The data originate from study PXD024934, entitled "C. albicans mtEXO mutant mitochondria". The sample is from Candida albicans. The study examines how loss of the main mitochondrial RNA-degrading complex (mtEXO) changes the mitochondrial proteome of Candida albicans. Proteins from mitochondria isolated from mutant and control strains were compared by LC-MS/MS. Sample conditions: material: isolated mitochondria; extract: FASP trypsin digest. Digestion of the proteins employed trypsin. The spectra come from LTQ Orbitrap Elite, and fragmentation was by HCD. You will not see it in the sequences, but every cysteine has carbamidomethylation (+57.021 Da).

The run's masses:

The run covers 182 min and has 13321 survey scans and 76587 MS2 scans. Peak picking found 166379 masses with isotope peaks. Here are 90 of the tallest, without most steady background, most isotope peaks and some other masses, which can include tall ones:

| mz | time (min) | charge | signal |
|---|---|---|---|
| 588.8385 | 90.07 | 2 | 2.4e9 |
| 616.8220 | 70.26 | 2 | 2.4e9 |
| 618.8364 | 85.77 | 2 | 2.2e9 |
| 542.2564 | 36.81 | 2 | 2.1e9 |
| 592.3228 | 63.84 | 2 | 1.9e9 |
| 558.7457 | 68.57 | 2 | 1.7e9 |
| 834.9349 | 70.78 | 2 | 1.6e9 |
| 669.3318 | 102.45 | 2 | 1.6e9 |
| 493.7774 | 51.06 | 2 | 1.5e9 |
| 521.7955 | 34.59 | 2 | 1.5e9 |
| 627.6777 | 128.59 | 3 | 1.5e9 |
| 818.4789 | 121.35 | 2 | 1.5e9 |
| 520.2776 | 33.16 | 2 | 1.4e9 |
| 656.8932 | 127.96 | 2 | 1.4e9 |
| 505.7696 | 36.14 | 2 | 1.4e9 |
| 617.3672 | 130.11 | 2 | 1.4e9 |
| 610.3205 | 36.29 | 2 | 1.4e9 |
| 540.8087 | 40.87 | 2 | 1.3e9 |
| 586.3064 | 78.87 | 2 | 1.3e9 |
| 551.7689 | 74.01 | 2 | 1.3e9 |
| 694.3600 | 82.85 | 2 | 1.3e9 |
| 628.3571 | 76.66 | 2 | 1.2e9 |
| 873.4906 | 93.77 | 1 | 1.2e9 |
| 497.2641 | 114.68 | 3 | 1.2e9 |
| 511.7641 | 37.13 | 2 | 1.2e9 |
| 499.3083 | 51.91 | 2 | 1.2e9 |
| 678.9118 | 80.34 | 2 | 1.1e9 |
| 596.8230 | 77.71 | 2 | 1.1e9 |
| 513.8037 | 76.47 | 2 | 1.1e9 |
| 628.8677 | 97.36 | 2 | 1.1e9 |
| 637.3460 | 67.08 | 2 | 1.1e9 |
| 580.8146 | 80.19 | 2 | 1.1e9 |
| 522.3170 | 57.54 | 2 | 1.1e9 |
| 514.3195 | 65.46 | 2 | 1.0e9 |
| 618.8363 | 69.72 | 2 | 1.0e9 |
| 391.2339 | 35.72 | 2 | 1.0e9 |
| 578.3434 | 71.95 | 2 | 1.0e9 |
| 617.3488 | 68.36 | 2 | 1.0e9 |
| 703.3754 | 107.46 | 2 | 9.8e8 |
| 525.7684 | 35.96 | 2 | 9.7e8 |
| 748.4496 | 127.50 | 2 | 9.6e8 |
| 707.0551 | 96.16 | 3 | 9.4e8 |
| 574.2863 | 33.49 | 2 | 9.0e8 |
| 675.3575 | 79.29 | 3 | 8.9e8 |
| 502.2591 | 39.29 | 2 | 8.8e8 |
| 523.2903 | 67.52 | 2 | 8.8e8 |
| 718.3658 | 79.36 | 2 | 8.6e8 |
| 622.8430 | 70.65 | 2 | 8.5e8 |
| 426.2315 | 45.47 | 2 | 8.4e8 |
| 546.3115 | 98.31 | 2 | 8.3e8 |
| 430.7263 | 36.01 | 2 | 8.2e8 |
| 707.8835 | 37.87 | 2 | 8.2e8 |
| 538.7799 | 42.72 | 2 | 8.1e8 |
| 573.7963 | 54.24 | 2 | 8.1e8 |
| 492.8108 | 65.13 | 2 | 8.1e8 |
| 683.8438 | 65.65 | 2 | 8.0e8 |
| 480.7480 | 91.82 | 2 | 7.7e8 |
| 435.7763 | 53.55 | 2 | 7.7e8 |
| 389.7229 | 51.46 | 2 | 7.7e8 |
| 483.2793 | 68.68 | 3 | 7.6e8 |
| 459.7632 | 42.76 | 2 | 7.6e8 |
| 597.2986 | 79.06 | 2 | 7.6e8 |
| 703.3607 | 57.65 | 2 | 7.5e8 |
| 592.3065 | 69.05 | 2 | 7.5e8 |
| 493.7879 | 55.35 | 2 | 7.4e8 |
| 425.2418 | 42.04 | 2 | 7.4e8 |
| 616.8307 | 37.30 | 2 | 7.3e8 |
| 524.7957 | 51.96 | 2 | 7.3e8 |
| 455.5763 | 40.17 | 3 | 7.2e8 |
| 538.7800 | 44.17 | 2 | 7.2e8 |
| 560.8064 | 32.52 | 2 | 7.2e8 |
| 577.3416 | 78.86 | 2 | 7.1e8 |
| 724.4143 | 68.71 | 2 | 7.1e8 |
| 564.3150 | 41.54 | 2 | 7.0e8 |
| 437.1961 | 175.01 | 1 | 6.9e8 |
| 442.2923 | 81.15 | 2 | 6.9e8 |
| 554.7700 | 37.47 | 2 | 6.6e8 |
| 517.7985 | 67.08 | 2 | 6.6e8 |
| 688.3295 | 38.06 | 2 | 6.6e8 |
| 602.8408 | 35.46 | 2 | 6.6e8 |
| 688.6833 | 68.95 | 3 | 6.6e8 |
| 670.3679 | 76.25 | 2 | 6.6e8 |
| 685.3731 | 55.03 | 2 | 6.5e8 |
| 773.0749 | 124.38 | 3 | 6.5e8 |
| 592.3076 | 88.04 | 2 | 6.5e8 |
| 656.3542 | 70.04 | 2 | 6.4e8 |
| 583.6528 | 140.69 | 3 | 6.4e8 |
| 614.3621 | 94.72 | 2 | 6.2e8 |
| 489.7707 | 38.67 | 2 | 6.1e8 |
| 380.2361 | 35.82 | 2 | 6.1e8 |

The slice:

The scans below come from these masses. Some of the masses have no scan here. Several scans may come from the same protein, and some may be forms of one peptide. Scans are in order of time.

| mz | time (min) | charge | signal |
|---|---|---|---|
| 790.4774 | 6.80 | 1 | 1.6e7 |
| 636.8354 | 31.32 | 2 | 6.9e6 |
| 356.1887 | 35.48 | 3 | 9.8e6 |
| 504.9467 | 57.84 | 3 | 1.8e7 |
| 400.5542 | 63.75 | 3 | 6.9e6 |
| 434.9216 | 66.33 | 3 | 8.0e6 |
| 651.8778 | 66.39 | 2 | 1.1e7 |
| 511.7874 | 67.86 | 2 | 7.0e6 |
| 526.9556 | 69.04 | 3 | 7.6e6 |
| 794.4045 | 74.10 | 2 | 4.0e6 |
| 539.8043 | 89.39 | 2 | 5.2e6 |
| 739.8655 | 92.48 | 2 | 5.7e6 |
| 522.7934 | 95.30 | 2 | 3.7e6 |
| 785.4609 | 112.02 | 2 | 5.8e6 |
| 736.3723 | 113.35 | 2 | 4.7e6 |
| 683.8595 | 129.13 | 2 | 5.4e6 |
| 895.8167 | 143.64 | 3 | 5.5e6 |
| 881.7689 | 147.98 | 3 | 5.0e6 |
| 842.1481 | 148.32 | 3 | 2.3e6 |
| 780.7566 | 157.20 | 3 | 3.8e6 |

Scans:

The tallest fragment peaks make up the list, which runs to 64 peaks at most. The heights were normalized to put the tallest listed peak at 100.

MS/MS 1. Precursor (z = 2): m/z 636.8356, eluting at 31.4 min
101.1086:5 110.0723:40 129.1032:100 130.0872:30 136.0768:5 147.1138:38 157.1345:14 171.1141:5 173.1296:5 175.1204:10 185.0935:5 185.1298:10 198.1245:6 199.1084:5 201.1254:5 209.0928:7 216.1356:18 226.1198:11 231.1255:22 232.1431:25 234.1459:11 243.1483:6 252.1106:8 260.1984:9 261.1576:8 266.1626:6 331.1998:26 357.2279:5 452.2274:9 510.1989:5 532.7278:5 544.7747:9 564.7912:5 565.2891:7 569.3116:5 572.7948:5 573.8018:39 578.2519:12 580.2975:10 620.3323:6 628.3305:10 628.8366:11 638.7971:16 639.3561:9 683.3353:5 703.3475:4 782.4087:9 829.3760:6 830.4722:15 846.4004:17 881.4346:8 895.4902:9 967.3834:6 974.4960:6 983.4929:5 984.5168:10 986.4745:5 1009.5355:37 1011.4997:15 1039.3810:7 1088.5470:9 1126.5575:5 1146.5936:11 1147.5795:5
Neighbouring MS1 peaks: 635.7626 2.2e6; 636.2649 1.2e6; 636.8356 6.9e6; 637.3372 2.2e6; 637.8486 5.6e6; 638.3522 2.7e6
Possible identities: not identified

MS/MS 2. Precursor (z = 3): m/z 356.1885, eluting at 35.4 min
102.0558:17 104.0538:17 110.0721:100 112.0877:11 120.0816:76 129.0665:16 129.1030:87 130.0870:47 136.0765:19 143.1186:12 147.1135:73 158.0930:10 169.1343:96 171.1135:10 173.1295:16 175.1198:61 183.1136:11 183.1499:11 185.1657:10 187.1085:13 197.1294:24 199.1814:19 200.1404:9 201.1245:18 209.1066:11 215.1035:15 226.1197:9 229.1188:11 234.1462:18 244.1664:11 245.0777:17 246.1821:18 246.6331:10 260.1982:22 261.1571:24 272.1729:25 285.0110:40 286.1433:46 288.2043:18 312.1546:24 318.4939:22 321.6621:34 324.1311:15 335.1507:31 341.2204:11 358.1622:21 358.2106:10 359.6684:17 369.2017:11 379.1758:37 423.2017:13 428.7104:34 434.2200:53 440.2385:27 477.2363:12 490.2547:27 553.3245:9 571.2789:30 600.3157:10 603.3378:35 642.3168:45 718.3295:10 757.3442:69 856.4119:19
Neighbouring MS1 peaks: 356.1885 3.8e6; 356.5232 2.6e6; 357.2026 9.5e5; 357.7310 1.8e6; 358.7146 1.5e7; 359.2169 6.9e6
Possible identities:
1. LPVDAHVCR | 99%
Fragment ions:
| m/z | ion |
|---|---|
| 175.1198 | y1 +R |
| 335.1507 | y2 +C |
| 434.2200 | y3 +V |
| 571.2789 | y4 +H |
| 286.1433 | y4++ |
| 642.3168 | y5 +A |
| 321.6621 | y5++ |
| 757.3442 | y6 +D |
| 379.1758 | y6++ |
| 856.4119 | y7 +V |
| 428.7104 | y7++ |
| 477.2363 | y8++ +P |
| 318.4939 | y8+++ |
| 158.0930 | y1-NH3 |
| 183.1499 | a2 |
| 312.1546 | int PVD |
| 324.1311 | int DAH |
| 423.2017 | int VDAH |
| 110.0721 | H immonium |
| 112.0877 | R-NH3 immonium |

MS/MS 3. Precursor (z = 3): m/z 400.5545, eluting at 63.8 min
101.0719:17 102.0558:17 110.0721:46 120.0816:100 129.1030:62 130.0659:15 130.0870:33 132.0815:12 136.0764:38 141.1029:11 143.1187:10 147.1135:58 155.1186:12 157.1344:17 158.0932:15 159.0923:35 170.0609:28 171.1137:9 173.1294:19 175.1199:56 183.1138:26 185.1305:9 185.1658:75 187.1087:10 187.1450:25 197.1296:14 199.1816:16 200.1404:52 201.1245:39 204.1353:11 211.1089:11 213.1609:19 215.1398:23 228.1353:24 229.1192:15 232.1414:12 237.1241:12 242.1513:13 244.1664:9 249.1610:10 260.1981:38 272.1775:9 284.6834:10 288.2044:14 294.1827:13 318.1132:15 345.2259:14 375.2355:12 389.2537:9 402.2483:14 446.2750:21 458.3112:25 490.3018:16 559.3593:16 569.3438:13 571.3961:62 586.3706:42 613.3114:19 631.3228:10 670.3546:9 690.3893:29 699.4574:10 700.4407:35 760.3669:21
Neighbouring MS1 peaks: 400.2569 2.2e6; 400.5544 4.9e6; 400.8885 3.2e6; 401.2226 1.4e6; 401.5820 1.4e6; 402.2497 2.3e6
Possible identities:
1. VLNIEEAHFK | 98%
Fragment ions:
| m/z | ion |
|---|---|
| 147.1135 | y1 +K |
| 294.1827 | y2 +F |
| 631.3228 | y5 +EAH |
| 760.3669 | y6 +E |
| 213.1609 | b2 +VL |
| 129.1030 | y1-H2O |
| 130.0870 | y1-NH3 |
| 613.3114 | y5-H2O |
| 185.1658 | a2 |
| 102.0558 | E immonium |
| 110.0721 | H immonium |
| 120.0816 | F immonium |

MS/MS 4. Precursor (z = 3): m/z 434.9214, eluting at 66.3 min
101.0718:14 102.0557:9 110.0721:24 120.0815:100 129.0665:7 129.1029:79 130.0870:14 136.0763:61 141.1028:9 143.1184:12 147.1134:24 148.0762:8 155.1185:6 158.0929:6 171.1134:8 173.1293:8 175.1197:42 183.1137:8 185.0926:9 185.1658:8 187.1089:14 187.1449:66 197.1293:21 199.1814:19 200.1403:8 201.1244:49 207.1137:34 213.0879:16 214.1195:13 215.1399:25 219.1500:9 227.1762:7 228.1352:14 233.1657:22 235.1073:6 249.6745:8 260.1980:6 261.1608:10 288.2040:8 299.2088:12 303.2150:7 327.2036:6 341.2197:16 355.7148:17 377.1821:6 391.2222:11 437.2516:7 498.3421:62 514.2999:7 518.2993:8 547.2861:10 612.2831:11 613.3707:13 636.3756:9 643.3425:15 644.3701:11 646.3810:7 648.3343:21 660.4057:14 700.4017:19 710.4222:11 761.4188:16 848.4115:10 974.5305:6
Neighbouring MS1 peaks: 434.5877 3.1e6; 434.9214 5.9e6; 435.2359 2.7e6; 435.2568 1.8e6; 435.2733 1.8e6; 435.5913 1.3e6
Possible identities:
1. TLLGGVITEDRK selected as M+1 | 90%
Fragment ions:
| m/z | ion |
|---|---|
| 147.1134 | y1 +K |
| 303.2150 | y2 +R |
| 547.2861 | y4 +ED |
| 648.3343 | y5 +T |
| 761.4188 | y6 +I |
| 974.5305 | y9 +GGV |
| 215.1399 | b2 +TL |
| 129.1029 | y1-H2O |
| 130.0870 | y1-NH3 |
| 197.1293 | b2-H2O |
| 187.1449 | a2 |
| 102.0557 | E immonium |

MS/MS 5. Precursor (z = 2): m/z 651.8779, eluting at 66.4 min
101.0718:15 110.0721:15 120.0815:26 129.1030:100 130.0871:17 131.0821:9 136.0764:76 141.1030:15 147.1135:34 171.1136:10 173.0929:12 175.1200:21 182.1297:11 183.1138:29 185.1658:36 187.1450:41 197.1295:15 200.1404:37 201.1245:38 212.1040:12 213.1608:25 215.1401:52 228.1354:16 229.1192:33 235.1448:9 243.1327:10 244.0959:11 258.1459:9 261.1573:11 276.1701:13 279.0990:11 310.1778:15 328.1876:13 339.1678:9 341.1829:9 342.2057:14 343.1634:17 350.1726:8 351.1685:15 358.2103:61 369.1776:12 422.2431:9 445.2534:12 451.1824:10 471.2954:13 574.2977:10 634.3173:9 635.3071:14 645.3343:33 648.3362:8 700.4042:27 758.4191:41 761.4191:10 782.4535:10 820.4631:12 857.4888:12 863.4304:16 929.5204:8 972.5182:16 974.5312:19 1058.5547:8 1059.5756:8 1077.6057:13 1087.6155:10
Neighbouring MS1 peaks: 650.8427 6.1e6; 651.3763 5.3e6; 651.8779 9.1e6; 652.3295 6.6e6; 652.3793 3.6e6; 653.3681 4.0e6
Possible identities:
1. DIVFKPLNQTK | 90%
Fragment ions:
| m/z | ion |
|---|---|
| 147.1135 | y1 +K |
| 229.1192 | b2 +DI |
| 328.1876 | b3 +V |
| 700.4042 | b6 +FKP |
| 129.1030 | y1-H2O |
| 130.0871 | y1-NH3 |
| 358.2103 | y3-H2O |
| 310.1778 | b3-H2O |
| 201.1245 | a2 |
| 101.0718 | Q immonium |
| 120.0815 | F immonium |

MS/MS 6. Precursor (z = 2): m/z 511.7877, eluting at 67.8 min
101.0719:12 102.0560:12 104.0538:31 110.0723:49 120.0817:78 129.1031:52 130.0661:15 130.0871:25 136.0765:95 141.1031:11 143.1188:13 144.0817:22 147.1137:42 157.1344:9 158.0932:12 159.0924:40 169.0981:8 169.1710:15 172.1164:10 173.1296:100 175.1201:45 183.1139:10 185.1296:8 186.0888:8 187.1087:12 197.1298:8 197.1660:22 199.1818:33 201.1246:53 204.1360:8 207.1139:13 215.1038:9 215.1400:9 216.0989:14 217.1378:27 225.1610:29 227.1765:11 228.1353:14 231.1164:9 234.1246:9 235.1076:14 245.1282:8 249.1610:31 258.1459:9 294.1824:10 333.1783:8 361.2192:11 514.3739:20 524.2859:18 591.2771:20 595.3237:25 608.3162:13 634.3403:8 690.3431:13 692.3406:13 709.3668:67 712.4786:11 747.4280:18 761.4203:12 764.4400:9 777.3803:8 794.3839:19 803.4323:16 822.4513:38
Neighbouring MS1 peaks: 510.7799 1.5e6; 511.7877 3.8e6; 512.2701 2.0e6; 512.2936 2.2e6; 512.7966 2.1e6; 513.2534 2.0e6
Possible identities:
1. SLINAYVSR | 99%
Fragment ions:
| m/z | ion |
|---|---|
| 175.1201 | y1 +R |
| 361.2192 | y3 +VS |
| 524.2859 | y4 +Y |
| 595.3237 | y5 +A |
| 709.3668 | y6 +N |
| 822.4513 | y7 +I |
| 201.1246 | b2 +SL |
| 761.4203 | b7 |
| 158.0932 | y1-NH3 |
| 245.1282 | y2-NH3 |
| 692.3406 | y6-NH3 |
| 183.1139 | b2-H2O |
| 173.1296 | a2 |
| 136.0765 | Y immonium |

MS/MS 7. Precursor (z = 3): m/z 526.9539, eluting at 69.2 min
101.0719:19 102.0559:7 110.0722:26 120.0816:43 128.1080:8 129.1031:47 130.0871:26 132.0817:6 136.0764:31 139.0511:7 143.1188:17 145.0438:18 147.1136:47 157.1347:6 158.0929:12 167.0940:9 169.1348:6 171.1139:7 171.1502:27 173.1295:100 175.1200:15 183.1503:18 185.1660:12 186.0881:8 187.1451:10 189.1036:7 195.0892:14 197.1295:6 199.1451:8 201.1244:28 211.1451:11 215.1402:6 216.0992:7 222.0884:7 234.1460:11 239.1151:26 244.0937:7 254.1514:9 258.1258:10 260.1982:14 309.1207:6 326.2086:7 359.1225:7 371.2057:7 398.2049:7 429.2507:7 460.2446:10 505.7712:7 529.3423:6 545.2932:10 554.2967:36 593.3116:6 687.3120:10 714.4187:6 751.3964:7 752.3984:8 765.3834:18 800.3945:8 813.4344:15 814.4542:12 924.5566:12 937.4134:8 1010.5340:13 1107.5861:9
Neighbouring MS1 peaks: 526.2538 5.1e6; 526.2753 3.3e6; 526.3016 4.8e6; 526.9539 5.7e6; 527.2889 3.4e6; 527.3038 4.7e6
Possible identities:
1. TVASLPPIINSDHSK | 90%
Fragment ions:
| m/z | ion |
|---|---|
| 147.1136 | y1 +K |
| 234.1460 | y2 +S |
| 371.2057 | y3 +H |
| 687.3120 | y6 +NSD |
| 800.3945 | y7 +I |
| 1010.5340 | y9 +PI |
| 505.7712 | y9++ |
| 1107.5861 | y10 +P |
| 554.2967 | y10++ |
| 201.1244 | b2 +TV |
| 129.1031 | y1-H2O |
| 130.0871 | y1-NH3 |
| 545.2932 | y10-H2O++ |
| 254.1514 | b3-H2O |
| 173.1295 | a2 |
| 110.0722 | H immonium |

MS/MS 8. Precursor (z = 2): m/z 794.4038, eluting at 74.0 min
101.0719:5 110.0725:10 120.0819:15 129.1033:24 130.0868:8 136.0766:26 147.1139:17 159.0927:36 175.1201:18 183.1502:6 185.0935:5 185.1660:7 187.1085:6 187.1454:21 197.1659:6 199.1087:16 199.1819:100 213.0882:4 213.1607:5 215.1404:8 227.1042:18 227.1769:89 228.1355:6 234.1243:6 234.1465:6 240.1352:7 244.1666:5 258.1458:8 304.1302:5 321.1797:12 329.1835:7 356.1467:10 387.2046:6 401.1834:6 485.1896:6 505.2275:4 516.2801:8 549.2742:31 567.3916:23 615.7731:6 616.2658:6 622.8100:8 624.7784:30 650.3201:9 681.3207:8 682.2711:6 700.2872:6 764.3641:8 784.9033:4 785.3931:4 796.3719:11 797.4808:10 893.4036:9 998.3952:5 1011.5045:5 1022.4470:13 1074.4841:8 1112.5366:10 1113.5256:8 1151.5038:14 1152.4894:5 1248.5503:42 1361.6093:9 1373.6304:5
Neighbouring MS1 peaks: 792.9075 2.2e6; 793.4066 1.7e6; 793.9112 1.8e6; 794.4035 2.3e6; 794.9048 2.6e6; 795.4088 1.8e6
Possible identities:
1. IILPEEENTPMSSK | 99%
Fragment ions:
| m/z | ion |
|---|---|
| 147.1139 | y1 +K |
| 234.1465 | y2 +S |
| 321.1797 | y3 +S |
| 549.2742 | y5 +PM |
| 650.3201 | y6 +T |
| 764.3641 | y7 +N |
| 893.4036 | y8 +E |
| 1022.4470 | y9 +E |
| 1151.5038 | y10 +E |
| 1248.5503 | y11 +P |
| 624.7784 | y11++ |
| 681.3207 | y12++ +L |
| 227.1769 | b2 +II |
| 129.1033 | y1-H2O |
| 130.0868 | y1-NH3 |
| 615.7731 | y11-H2O++ |
| 616.2658 | y11-NH3++ |
| 199.1819 | a2 |
| 785.3931 | parent-H2O++ |
| 199.1087 | int TP |
| 227.1042 | int PE |
| 356.1467 | int PEE |
| 485.1896 | int PEEE |
| 700.2872 | int PEEENT |

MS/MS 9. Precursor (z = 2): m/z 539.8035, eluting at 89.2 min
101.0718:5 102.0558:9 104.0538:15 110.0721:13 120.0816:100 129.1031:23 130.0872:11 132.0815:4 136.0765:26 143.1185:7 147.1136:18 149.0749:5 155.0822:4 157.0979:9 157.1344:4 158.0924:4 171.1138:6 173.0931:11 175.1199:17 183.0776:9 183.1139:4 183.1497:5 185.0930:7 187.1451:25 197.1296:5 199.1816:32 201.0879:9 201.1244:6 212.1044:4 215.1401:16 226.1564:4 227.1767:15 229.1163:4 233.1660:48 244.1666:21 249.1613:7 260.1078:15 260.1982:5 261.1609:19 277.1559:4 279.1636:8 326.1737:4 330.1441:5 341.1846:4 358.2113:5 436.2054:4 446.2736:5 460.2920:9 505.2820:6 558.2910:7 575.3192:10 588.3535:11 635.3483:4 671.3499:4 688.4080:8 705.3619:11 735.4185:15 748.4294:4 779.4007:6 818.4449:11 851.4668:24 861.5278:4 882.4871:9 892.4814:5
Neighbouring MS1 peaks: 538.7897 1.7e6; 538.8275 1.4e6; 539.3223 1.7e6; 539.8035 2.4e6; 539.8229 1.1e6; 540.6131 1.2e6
Possible identities:
1. FIIFAENPK | 99%
Fragment ions:
| m/z | ion |
|---|---|
| 147.1136 | y1 +K |
| 244.1666 | y2 +P |
| 358.2113 | y3 +N |
| 558.2910 | y5 +AE |
| 705.3619 | y6 +F |
| 818.4449 | y7 +I |
| 261.1609 | b2 +FI |
| 129.1031 | y1-H2O |
| 130.0872 | y1-NH3 |
| 226.1564 | y2-H2O |
| 341.1846 | y3-NH3 |
| 233.1660 | a2 |
| 102.0558 | E immonium |
| 120.0816 | F immonium |

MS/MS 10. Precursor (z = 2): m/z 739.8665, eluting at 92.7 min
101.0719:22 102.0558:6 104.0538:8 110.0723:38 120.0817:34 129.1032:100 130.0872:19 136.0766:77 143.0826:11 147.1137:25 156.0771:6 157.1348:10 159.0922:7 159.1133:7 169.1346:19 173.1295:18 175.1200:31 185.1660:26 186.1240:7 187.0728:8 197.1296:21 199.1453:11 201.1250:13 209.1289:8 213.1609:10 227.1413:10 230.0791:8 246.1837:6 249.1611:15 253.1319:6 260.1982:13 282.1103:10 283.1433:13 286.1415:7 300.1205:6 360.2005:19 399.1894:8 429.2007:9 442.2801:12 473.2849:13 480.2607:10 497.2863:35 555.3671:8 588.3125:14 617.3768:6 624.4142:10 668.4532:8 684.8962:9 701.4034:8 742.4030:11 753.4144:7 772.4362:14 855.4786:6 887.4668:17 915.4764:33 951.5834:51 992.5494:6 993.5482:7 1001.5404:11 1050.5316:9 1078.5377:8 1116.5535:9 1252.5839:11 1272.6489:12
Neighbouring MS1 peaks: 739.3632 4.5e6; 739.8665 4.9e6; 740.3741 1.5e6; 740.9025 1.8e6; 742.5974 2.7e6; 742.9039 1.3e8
Possible identities:
1. DSPVYPVMLDANR selected as M+2 | 98%
Fragment ions:
| m/z | ion |
|---|---|
| 175.1200 | y1 +R |
| 360.2005 | y3 +AN |
| 588.3125 | y5 +LD |
| 915.4764 | y8 +PVM |
| 1078.5377 | y9 +Y |
| 300.1205 | b3 +DSP |
| 399.1894 | b4 +V |
| 282.1103 | b3-H2O |
| 104.0538 | M immonium |
| 136.0766 | Y immonium |

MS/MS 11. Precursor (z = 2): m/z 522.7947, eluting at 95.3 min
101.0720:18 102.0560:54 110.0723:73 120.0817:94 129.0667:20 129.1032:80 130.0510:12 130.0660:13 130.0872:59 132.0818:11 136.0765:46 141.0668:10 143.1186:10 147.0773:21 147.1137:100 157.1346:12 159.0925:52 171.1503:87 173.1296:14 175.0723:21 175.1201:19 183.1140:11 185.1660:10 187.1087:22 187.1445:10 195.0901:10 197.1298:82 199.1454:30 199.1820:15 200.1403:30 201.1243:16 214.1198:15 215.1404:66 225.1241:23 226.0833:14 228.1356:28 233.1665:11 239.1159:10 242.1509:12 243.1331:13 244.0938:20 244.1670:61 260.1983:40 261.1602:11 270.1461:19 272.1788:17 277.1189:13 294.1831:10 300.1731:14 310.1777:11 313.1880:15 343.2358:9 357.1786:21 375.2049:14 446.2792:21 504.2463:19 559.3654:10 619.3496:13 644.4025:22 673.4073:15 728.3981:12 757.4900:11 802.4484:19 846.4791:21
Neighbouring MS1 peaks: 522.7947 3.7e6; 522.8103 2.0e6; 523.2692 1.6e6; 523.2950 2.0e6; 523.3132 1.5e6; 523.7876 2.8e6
Possible identities:
1. ELENLWIK | 99%
Fragment ions:
| m/z | ion |
|---|---|
| 147.1137 | y1 +K |
| 260.1983 | y2 +I |
| 446.2792 | y3 +W |
| 559.3654 | y4 +L |
| 673.4073 | y5 +N |
| 802.4484 | y6 +E |
| 243.1331 | b2 +EL |
| 129.1032 | y1-H2O |
| 130.0872 | y1-NH3 |
| 225.1241 | b2-H2O |
| 102.0560 | a1 |
| 215.1404 | a2 |
| 357.1786 | int LEN |
| 159.0925 | W immonium |

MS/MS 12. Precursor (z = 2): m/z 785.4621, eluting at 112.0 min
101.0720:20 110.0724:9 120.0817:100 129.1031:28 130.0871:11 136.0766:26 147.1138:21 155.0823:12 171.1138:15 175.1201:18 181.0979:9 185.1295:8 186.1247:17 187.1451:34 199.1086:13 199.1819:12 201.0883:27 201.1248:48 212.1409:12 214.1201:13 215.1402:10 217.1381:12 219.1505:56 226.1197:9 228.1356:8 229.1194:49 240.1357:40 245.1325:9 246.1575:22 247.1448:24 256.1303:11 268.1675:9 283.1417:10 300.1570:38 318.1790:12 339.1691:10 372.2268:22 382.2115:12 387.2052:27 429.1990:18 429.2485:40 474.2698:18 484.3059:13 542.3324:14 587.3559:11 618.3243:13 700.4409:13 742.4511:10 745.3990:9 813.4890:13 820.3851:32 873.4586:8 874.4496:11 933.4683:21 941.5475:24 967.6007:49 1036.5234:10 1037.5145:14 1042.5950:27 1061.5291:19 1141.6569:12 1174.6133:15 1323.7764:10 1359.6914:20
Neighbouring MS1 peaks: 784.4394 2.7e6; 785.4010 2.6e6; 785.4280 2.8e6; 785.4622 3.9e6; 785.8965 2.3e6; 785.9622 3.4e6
Possible identities:
1. FVTGPTPGILLGVGNK | 90%
Fragment ions:
| m/z | ion |
|---|---|
| 147.1138 | y1 +K |
| 318.1790 | y3 +GN |
| 474.2698 | y5 +GV |
| 587.3559 | y6 +L |
| 700.4409 | y7 +L |
| 967.6007 | y10 +PGI |
| 484.3059 | y10++ |
| 1323.7764 | y14 |
| 247.1448 | b2 +FV |
| 129.1031 | y1-H2O |
| 130.0871 | y1-NH3 |
| 387.2052 | b4-H2O |
| 219.1505 | a2 |
| 214.1201 | int GVG |
| 256.1303 | int TGP |
| 268.1675 | int PGI |
| 120.0817 | F immonium |
Likely interfering peptide: DLAEVTGAASLIGPGAK/2 at m/z 785.43, with b2 229.1194, b3 300.1570, y4 372.2268, b4 429.1990, y5 429.2485, y6 542.3324, y8 742.4511, y9 813.4890, y11 941.5475, y12 1042.5950

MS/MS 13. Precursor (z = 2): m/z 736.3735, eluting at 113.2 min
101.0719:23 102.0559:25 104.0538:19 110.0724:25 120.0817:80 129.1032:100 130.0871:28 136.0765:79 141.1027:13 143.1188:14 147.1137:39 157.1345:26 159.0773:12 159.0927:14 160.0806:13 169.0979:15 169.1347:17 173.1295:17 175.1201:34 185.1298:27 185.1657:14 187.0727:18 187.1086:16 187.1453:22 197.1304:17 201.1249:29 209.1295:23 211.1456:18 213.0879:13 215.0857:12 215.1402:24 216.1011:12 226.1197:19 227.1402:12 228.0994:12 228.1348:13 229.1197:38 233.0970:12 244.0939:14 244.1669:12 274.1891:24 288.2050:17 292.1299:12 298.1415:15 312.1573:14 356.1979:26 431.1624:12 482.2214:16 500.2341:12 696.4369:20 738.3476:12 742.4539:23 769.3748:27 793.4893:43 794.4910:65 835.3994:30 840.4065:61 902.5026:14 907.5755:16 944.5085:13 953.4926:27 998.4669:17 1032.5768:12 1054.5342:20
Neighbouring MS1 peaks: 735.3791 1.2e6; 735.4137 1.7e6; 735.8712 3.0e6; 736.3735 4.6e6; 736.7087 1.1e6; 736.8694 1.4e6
Possible identities:
1. LDSTTIASSLFCR selected as M+1 | 99%
Fragment ions:
| m/z | ion |
|---|---|
| 175.1201 | y1 +R |
| 482.2214 | y3 +FC |
| 769.3748 | y6 +SSL |
| 840.4065 | y7 +A |
| 953.4926 | y8 +I |
| 1054.5342 | y9 +T |
| 229.1197 | b2 +LD |
| 298.1415 | b3-H2O |
| 500.2341 | b5-H2O |
| 201.1249 | a2 |
| 120.0817 | F immonium |

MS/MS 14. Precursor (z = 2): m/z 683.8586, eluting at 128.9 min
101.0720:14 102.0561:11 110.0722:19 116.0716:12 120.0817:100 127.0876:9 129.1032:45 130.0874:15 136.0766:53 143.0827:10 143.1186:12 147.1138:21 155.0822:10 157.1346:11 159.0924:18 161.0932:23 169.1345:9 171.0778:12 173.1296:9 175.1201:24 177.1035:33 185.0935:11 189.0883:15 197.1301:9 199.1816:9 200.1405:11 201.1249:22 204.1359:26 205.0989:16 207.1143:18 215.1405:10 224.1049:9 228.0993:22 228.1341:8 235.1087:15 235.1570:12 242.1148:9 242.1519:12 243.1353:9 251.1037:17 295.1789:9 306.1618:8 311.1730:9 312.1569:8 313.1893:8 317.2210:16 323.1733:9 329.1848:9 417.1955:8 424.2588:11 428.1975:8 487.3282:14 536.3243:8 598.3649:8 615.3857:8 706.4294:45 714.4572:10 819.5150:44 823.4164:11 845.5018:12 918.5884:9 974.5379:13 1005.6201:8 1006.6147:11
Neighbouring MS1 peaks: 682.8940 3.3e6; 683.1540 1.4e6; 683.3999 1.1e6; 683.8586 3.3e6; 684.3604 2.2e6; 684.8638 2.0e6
Possible identities:
1. TSGFEMVQGLLGK | 99%
Fragment ions:
| m/z | ion |
|---|---|
| 147.1138 | y1 +K |
| 204.1359 | y2 +G |
| 317.2210 | y3 +L |
| 487.3282 | y5 +GL |
| 615.3857 | y6 +Q |
| 714.4572 | y7 +V |
| 845.5018 | y8 +M |
| 974.5379 | y9 +E |
| 189.0883 | b2 +TS |
| 129.1032 | y1-H2O |
| 130.0874 | y1-NH3 |
| 598.3649 | y6-NH3 |
| 171.0778 | b2-H2O |
| 228.0993 | b3-H2O |
| 161.0932 | a2 |
| 101.0720 | Q immonium |
| 102.0561 | E immonium |
| 120.0817 | F immonium |
Likely interfering peptide: GFGPSVIGIVVYR/2 at m/z 682.39, with y1 175.1201, b2 205.0989, y4 536.3243, y6 706.4294, y7 819.5150, y8 918.5884, y9 1005.6201

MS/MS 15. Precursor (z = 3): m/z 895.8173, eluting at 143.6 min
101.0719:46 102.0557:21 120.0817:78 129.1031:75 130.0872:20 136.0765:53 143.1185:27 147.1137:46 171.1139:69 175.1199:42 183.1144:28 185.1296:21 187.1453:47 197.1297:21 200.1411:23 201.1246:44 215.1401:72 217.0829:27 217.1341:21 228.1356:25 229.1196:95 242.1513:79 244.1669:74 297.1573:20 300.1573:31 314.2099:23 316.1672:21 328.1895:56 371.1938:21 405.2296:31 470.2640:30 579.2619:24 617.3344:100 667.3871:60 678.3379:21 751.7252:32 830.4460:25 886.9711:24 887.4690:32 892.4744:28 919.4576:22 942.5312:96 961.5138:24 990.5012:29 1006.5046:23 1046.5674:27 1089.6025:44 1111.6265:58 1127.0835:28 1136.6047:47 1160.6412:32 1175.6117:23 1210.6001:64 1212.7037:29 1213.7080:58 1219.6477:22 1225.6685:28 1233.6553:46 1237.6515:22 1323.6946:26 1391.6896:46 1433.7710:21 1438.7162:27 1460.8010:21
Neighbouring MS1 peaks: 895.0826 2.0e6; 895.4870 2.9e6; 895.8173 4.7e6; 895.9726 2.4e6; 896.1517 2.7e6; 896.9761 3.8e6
Possible identities:
1. TLVAIGTHDLDTLTPPFTYEALAPK selected as M+1 | 90%
Fragment ions:
| m/z | ion |
|---|---|
| 147.1137 | y1 +K |
| 244.1669 | y2 +P |
| 892.4744 | y8 |
| 1233.6553 | y11 +PPF |
| 617.3344 | y11++ |
| 215.1401 | b2 +TL |
| 314.2099 | b3 +V |
| 1136.6047 | b11 |
| 1237.6515 | b12 +T |
| 129.1031 | y1-H2O |
| 130.0872 | y1-NH3 |
| 1006.5046 | y18-NH3++ |
| 197.1297 | b2-H2O |
| 1219.6477 | b12-H2O |
| 1433.7710 | b14-H2O |
| 187.1453 | a2 |
| 242.1513 | int AIG |
| 102.0557 | E immonium |
| 120.0817 | F immonium |
| 136.0765 | Y immonium |

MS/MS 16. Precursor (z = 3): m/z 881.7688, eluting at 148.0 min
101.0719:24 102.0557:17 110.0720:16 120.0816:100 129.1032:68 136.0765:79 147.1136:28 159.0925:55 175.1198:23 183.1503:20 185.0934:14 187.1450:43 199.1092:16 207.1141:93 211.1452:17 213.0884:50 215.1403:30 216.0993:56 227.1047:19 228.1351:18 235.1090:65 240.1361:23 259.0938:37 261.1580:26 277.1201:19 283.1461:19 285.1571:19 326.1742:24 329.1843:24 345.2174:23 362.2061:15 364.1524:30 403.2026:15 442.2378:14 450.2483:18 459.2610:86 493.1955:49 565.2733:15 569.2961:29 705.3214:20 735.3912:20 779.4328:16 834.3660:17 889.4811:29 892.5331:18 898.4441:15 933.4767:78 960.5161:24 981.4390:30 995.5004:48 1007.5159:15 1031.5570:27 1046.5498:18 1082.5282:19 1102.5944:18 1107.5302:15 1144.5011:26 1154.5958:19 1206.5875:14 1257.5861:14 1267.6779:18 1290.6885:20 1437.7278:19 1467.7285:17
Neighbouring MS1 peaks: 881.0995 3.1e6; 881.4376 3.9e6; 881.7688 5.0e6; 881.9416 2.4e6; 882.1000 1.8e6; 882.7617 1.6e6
Possible identities:
1. SFEEIPDIKDPIIYFEMDPTNK selected as M+2 | 99%
Fragment ions:
| m/z | ion |
|---|---|
| 147.1136 | y1 +K |
| 261.1580 | y2 +N |
| 362.2061 | y3 +T |
| 459.2610 | y4 +P |
| 705.3214 | y6 +MD |
| 834.3660 | y7 +E |
| 981.4390 | y8 +F |
| 1144.5011 | y9 +Y |
| 1257.5861 | y10 +I |
| 1467.7285 | y12 +PI |
| 235.1090 | b2 +SF |
| 364.1524 | b3 +E |
| 493.1955 | b4 +E |
| 129.1032 | y1-H2O |
| 442.2378 | y4-NH3 |
| 207.1141 | a2 |
| 326.1742 | int IPD |
| 569.2961 | int PDIKD |
| 102.0557 | E immonium |
| 120.0816 | F immonium |
| 136.0765 | Y immonium |

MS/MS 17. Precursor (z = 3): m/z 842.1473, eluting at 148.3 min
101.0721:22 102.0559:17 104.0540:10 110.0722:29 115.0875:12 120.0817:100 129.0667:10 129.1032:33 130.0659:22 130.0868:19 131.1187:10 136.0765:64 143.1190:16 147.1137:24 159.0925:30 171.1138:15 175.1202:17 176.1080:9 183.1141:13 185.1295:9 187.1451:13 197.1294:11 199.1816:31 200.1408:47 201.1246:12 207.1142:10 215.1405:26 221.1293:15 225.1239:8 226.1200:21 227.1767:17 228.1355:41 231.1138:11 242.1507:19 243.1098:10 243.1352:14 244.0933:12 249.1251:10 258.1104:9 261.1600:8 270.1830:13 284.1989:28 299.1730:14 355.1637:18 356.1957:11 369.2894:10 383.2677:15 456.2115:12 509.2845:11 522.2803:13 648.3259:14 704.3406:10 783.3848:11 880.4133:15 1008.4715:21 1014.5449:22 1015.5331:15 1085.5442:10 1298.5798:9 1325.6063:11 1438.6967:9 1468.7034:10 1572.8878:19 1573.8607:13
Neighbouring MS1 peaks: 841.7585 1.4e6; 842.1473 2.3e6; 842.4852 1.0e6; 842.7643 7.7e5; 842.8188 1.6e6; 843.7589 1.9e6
Possible identities: unidentified

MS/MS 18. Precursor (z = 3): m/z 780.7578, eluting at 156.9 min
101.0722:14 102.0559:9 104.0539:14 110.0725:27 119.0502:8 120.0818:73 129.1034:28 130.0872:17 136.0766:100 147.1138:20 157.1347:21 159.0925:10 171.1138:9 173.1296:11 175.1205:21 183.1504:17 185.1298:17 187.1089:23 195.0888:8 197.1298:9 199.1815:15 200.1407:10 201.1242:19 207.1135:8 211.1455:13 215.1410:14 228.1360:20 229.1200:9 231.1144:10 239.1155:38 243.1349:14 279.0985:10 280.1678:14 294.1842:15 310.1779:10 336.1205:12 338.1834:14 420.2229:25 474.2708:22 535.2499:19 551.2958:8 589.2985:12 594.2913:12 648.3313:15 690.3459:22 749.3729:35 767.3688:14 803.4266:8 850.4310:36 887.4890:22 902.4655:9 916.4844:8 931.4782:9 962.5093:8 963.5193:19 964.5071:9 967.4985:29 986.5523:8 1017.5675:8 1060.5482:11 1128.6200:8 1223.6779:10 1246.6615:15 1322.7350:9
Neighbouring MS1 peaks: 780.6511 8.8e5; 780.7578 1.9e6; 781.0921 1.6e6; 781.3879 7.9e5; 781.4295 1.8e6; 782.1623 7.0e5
Possible identities:
1. VDLEHPIYPLSILTTIDGTSR | 90%
Fragment ions:
| m/z | ion |
|---|---|
| 175.1205 | y1 +R |
| 420.2229 | y4 +GTS |
| 535.2499 | y5 +D |
| 648.3313 | y6 +I |
| 749.3729 | y7 +T |
| 850.4310 | y8 +T |
| 963.5193 | y9 +L |
| 594.2913 | b5 |
| 967.4985 | b8 +PIY |
| 310.1779 | b3-H2O |
| 1246.6615 | b11-H2O |
| 187.1089 | a2 |
| 102.0559 | E immonium |
| 110.0725 | H immonium |
| 136.0766 | Y immonium |

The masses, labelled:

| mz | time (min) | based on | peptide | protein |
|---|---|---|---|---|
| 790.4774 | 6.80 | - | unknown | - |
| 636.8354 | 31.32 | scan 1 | unknown | - |
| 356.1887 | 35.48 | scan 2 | LPVDAHVCR | Putative integral membrane protein (A0A8H6F4V8) |
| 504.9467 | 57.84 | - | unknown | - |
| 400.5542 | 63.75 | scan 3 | VLNIEEAHFK | Globin domain-containing protein (A0A1D8PD58) |
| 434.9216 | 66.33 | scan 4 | TLLGGVITEDRK selected as M+1 | - |
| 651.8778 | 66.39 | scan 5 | DIVFKPLNQTK | FRS1 |
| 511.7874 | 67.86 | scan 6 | SLINAYVSR | Putative integral membrane protein (A0A8H6F4V8) |
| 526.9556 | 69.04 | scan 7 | TVASLPPIINSDHSK | FRS1 |
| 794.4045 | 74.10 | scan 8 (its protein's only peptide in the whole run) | IILPEEENTPMSSK | CNH1 (rests on one peptide) |
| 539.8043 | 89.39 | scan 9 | FIIFAENPK | Putative integral membrane protein (A0A8H6F4V8) |
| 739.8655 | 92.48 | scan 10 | DSPVYPVMLDANR selected as M+2 | FRS1 |
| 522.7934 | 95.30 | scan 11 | ELENLWIK | Globin domain-containing protein (A0A1D8PD58) |
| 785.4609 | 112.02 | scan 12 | FVTGPTPGILLGVGNK | Putative integral membrane protein (A0A8H6F4V8) |
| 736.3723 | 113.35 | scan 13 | LDSTTIASSLFCR selected as M+1 | Globin domain-containing protein (A0A1D8PD58) |
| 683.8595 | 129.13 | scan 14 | TSGFEMVQGLLGK | FRS1 |
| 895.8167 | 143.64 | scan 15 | TLVAIGTHDLDTLTPPFTYEALAPK selected as M+1 | FRS1 |
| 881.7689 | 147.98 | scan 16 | SFEEIPDIKDPIIYFEMDPTNK selected as M+2 | Putative integral membrane protein (A0A8H6F4V8) |
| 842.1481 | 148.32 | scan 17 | unknown | - |
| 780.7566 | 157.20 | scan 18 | VDLEHPIYPLSILTTIDGTSR | Putative integral membrane protein (A0A8H6F4V8) |

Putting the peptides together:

- Scans 2, 6, 9, 12, 16 and 18: 6 peptides of Putative integral membrane protein (FOB64_003303, A0A8H6F4V8). These scans cover residues 65-86, 171-179, 261-269, 422-437, 509-529 and 1212-1220 of its 1586 residues.
- Scans 3, 11 and 13: 3 peptides of Globin domain-containing protein (CAALFM_C103870CA, A0A1D8PD58). These scans cover residues 308-320, 378-387 and 408-415 of its 563 residues.
- Scans 5, 7, 10, 14 and 15: 5 peptides of Phenylalanine--tRNA ligase beta subunit (FRS1, O13432). These scans cover residues 143-178, 204-231 and 496-508 of its 592 residues.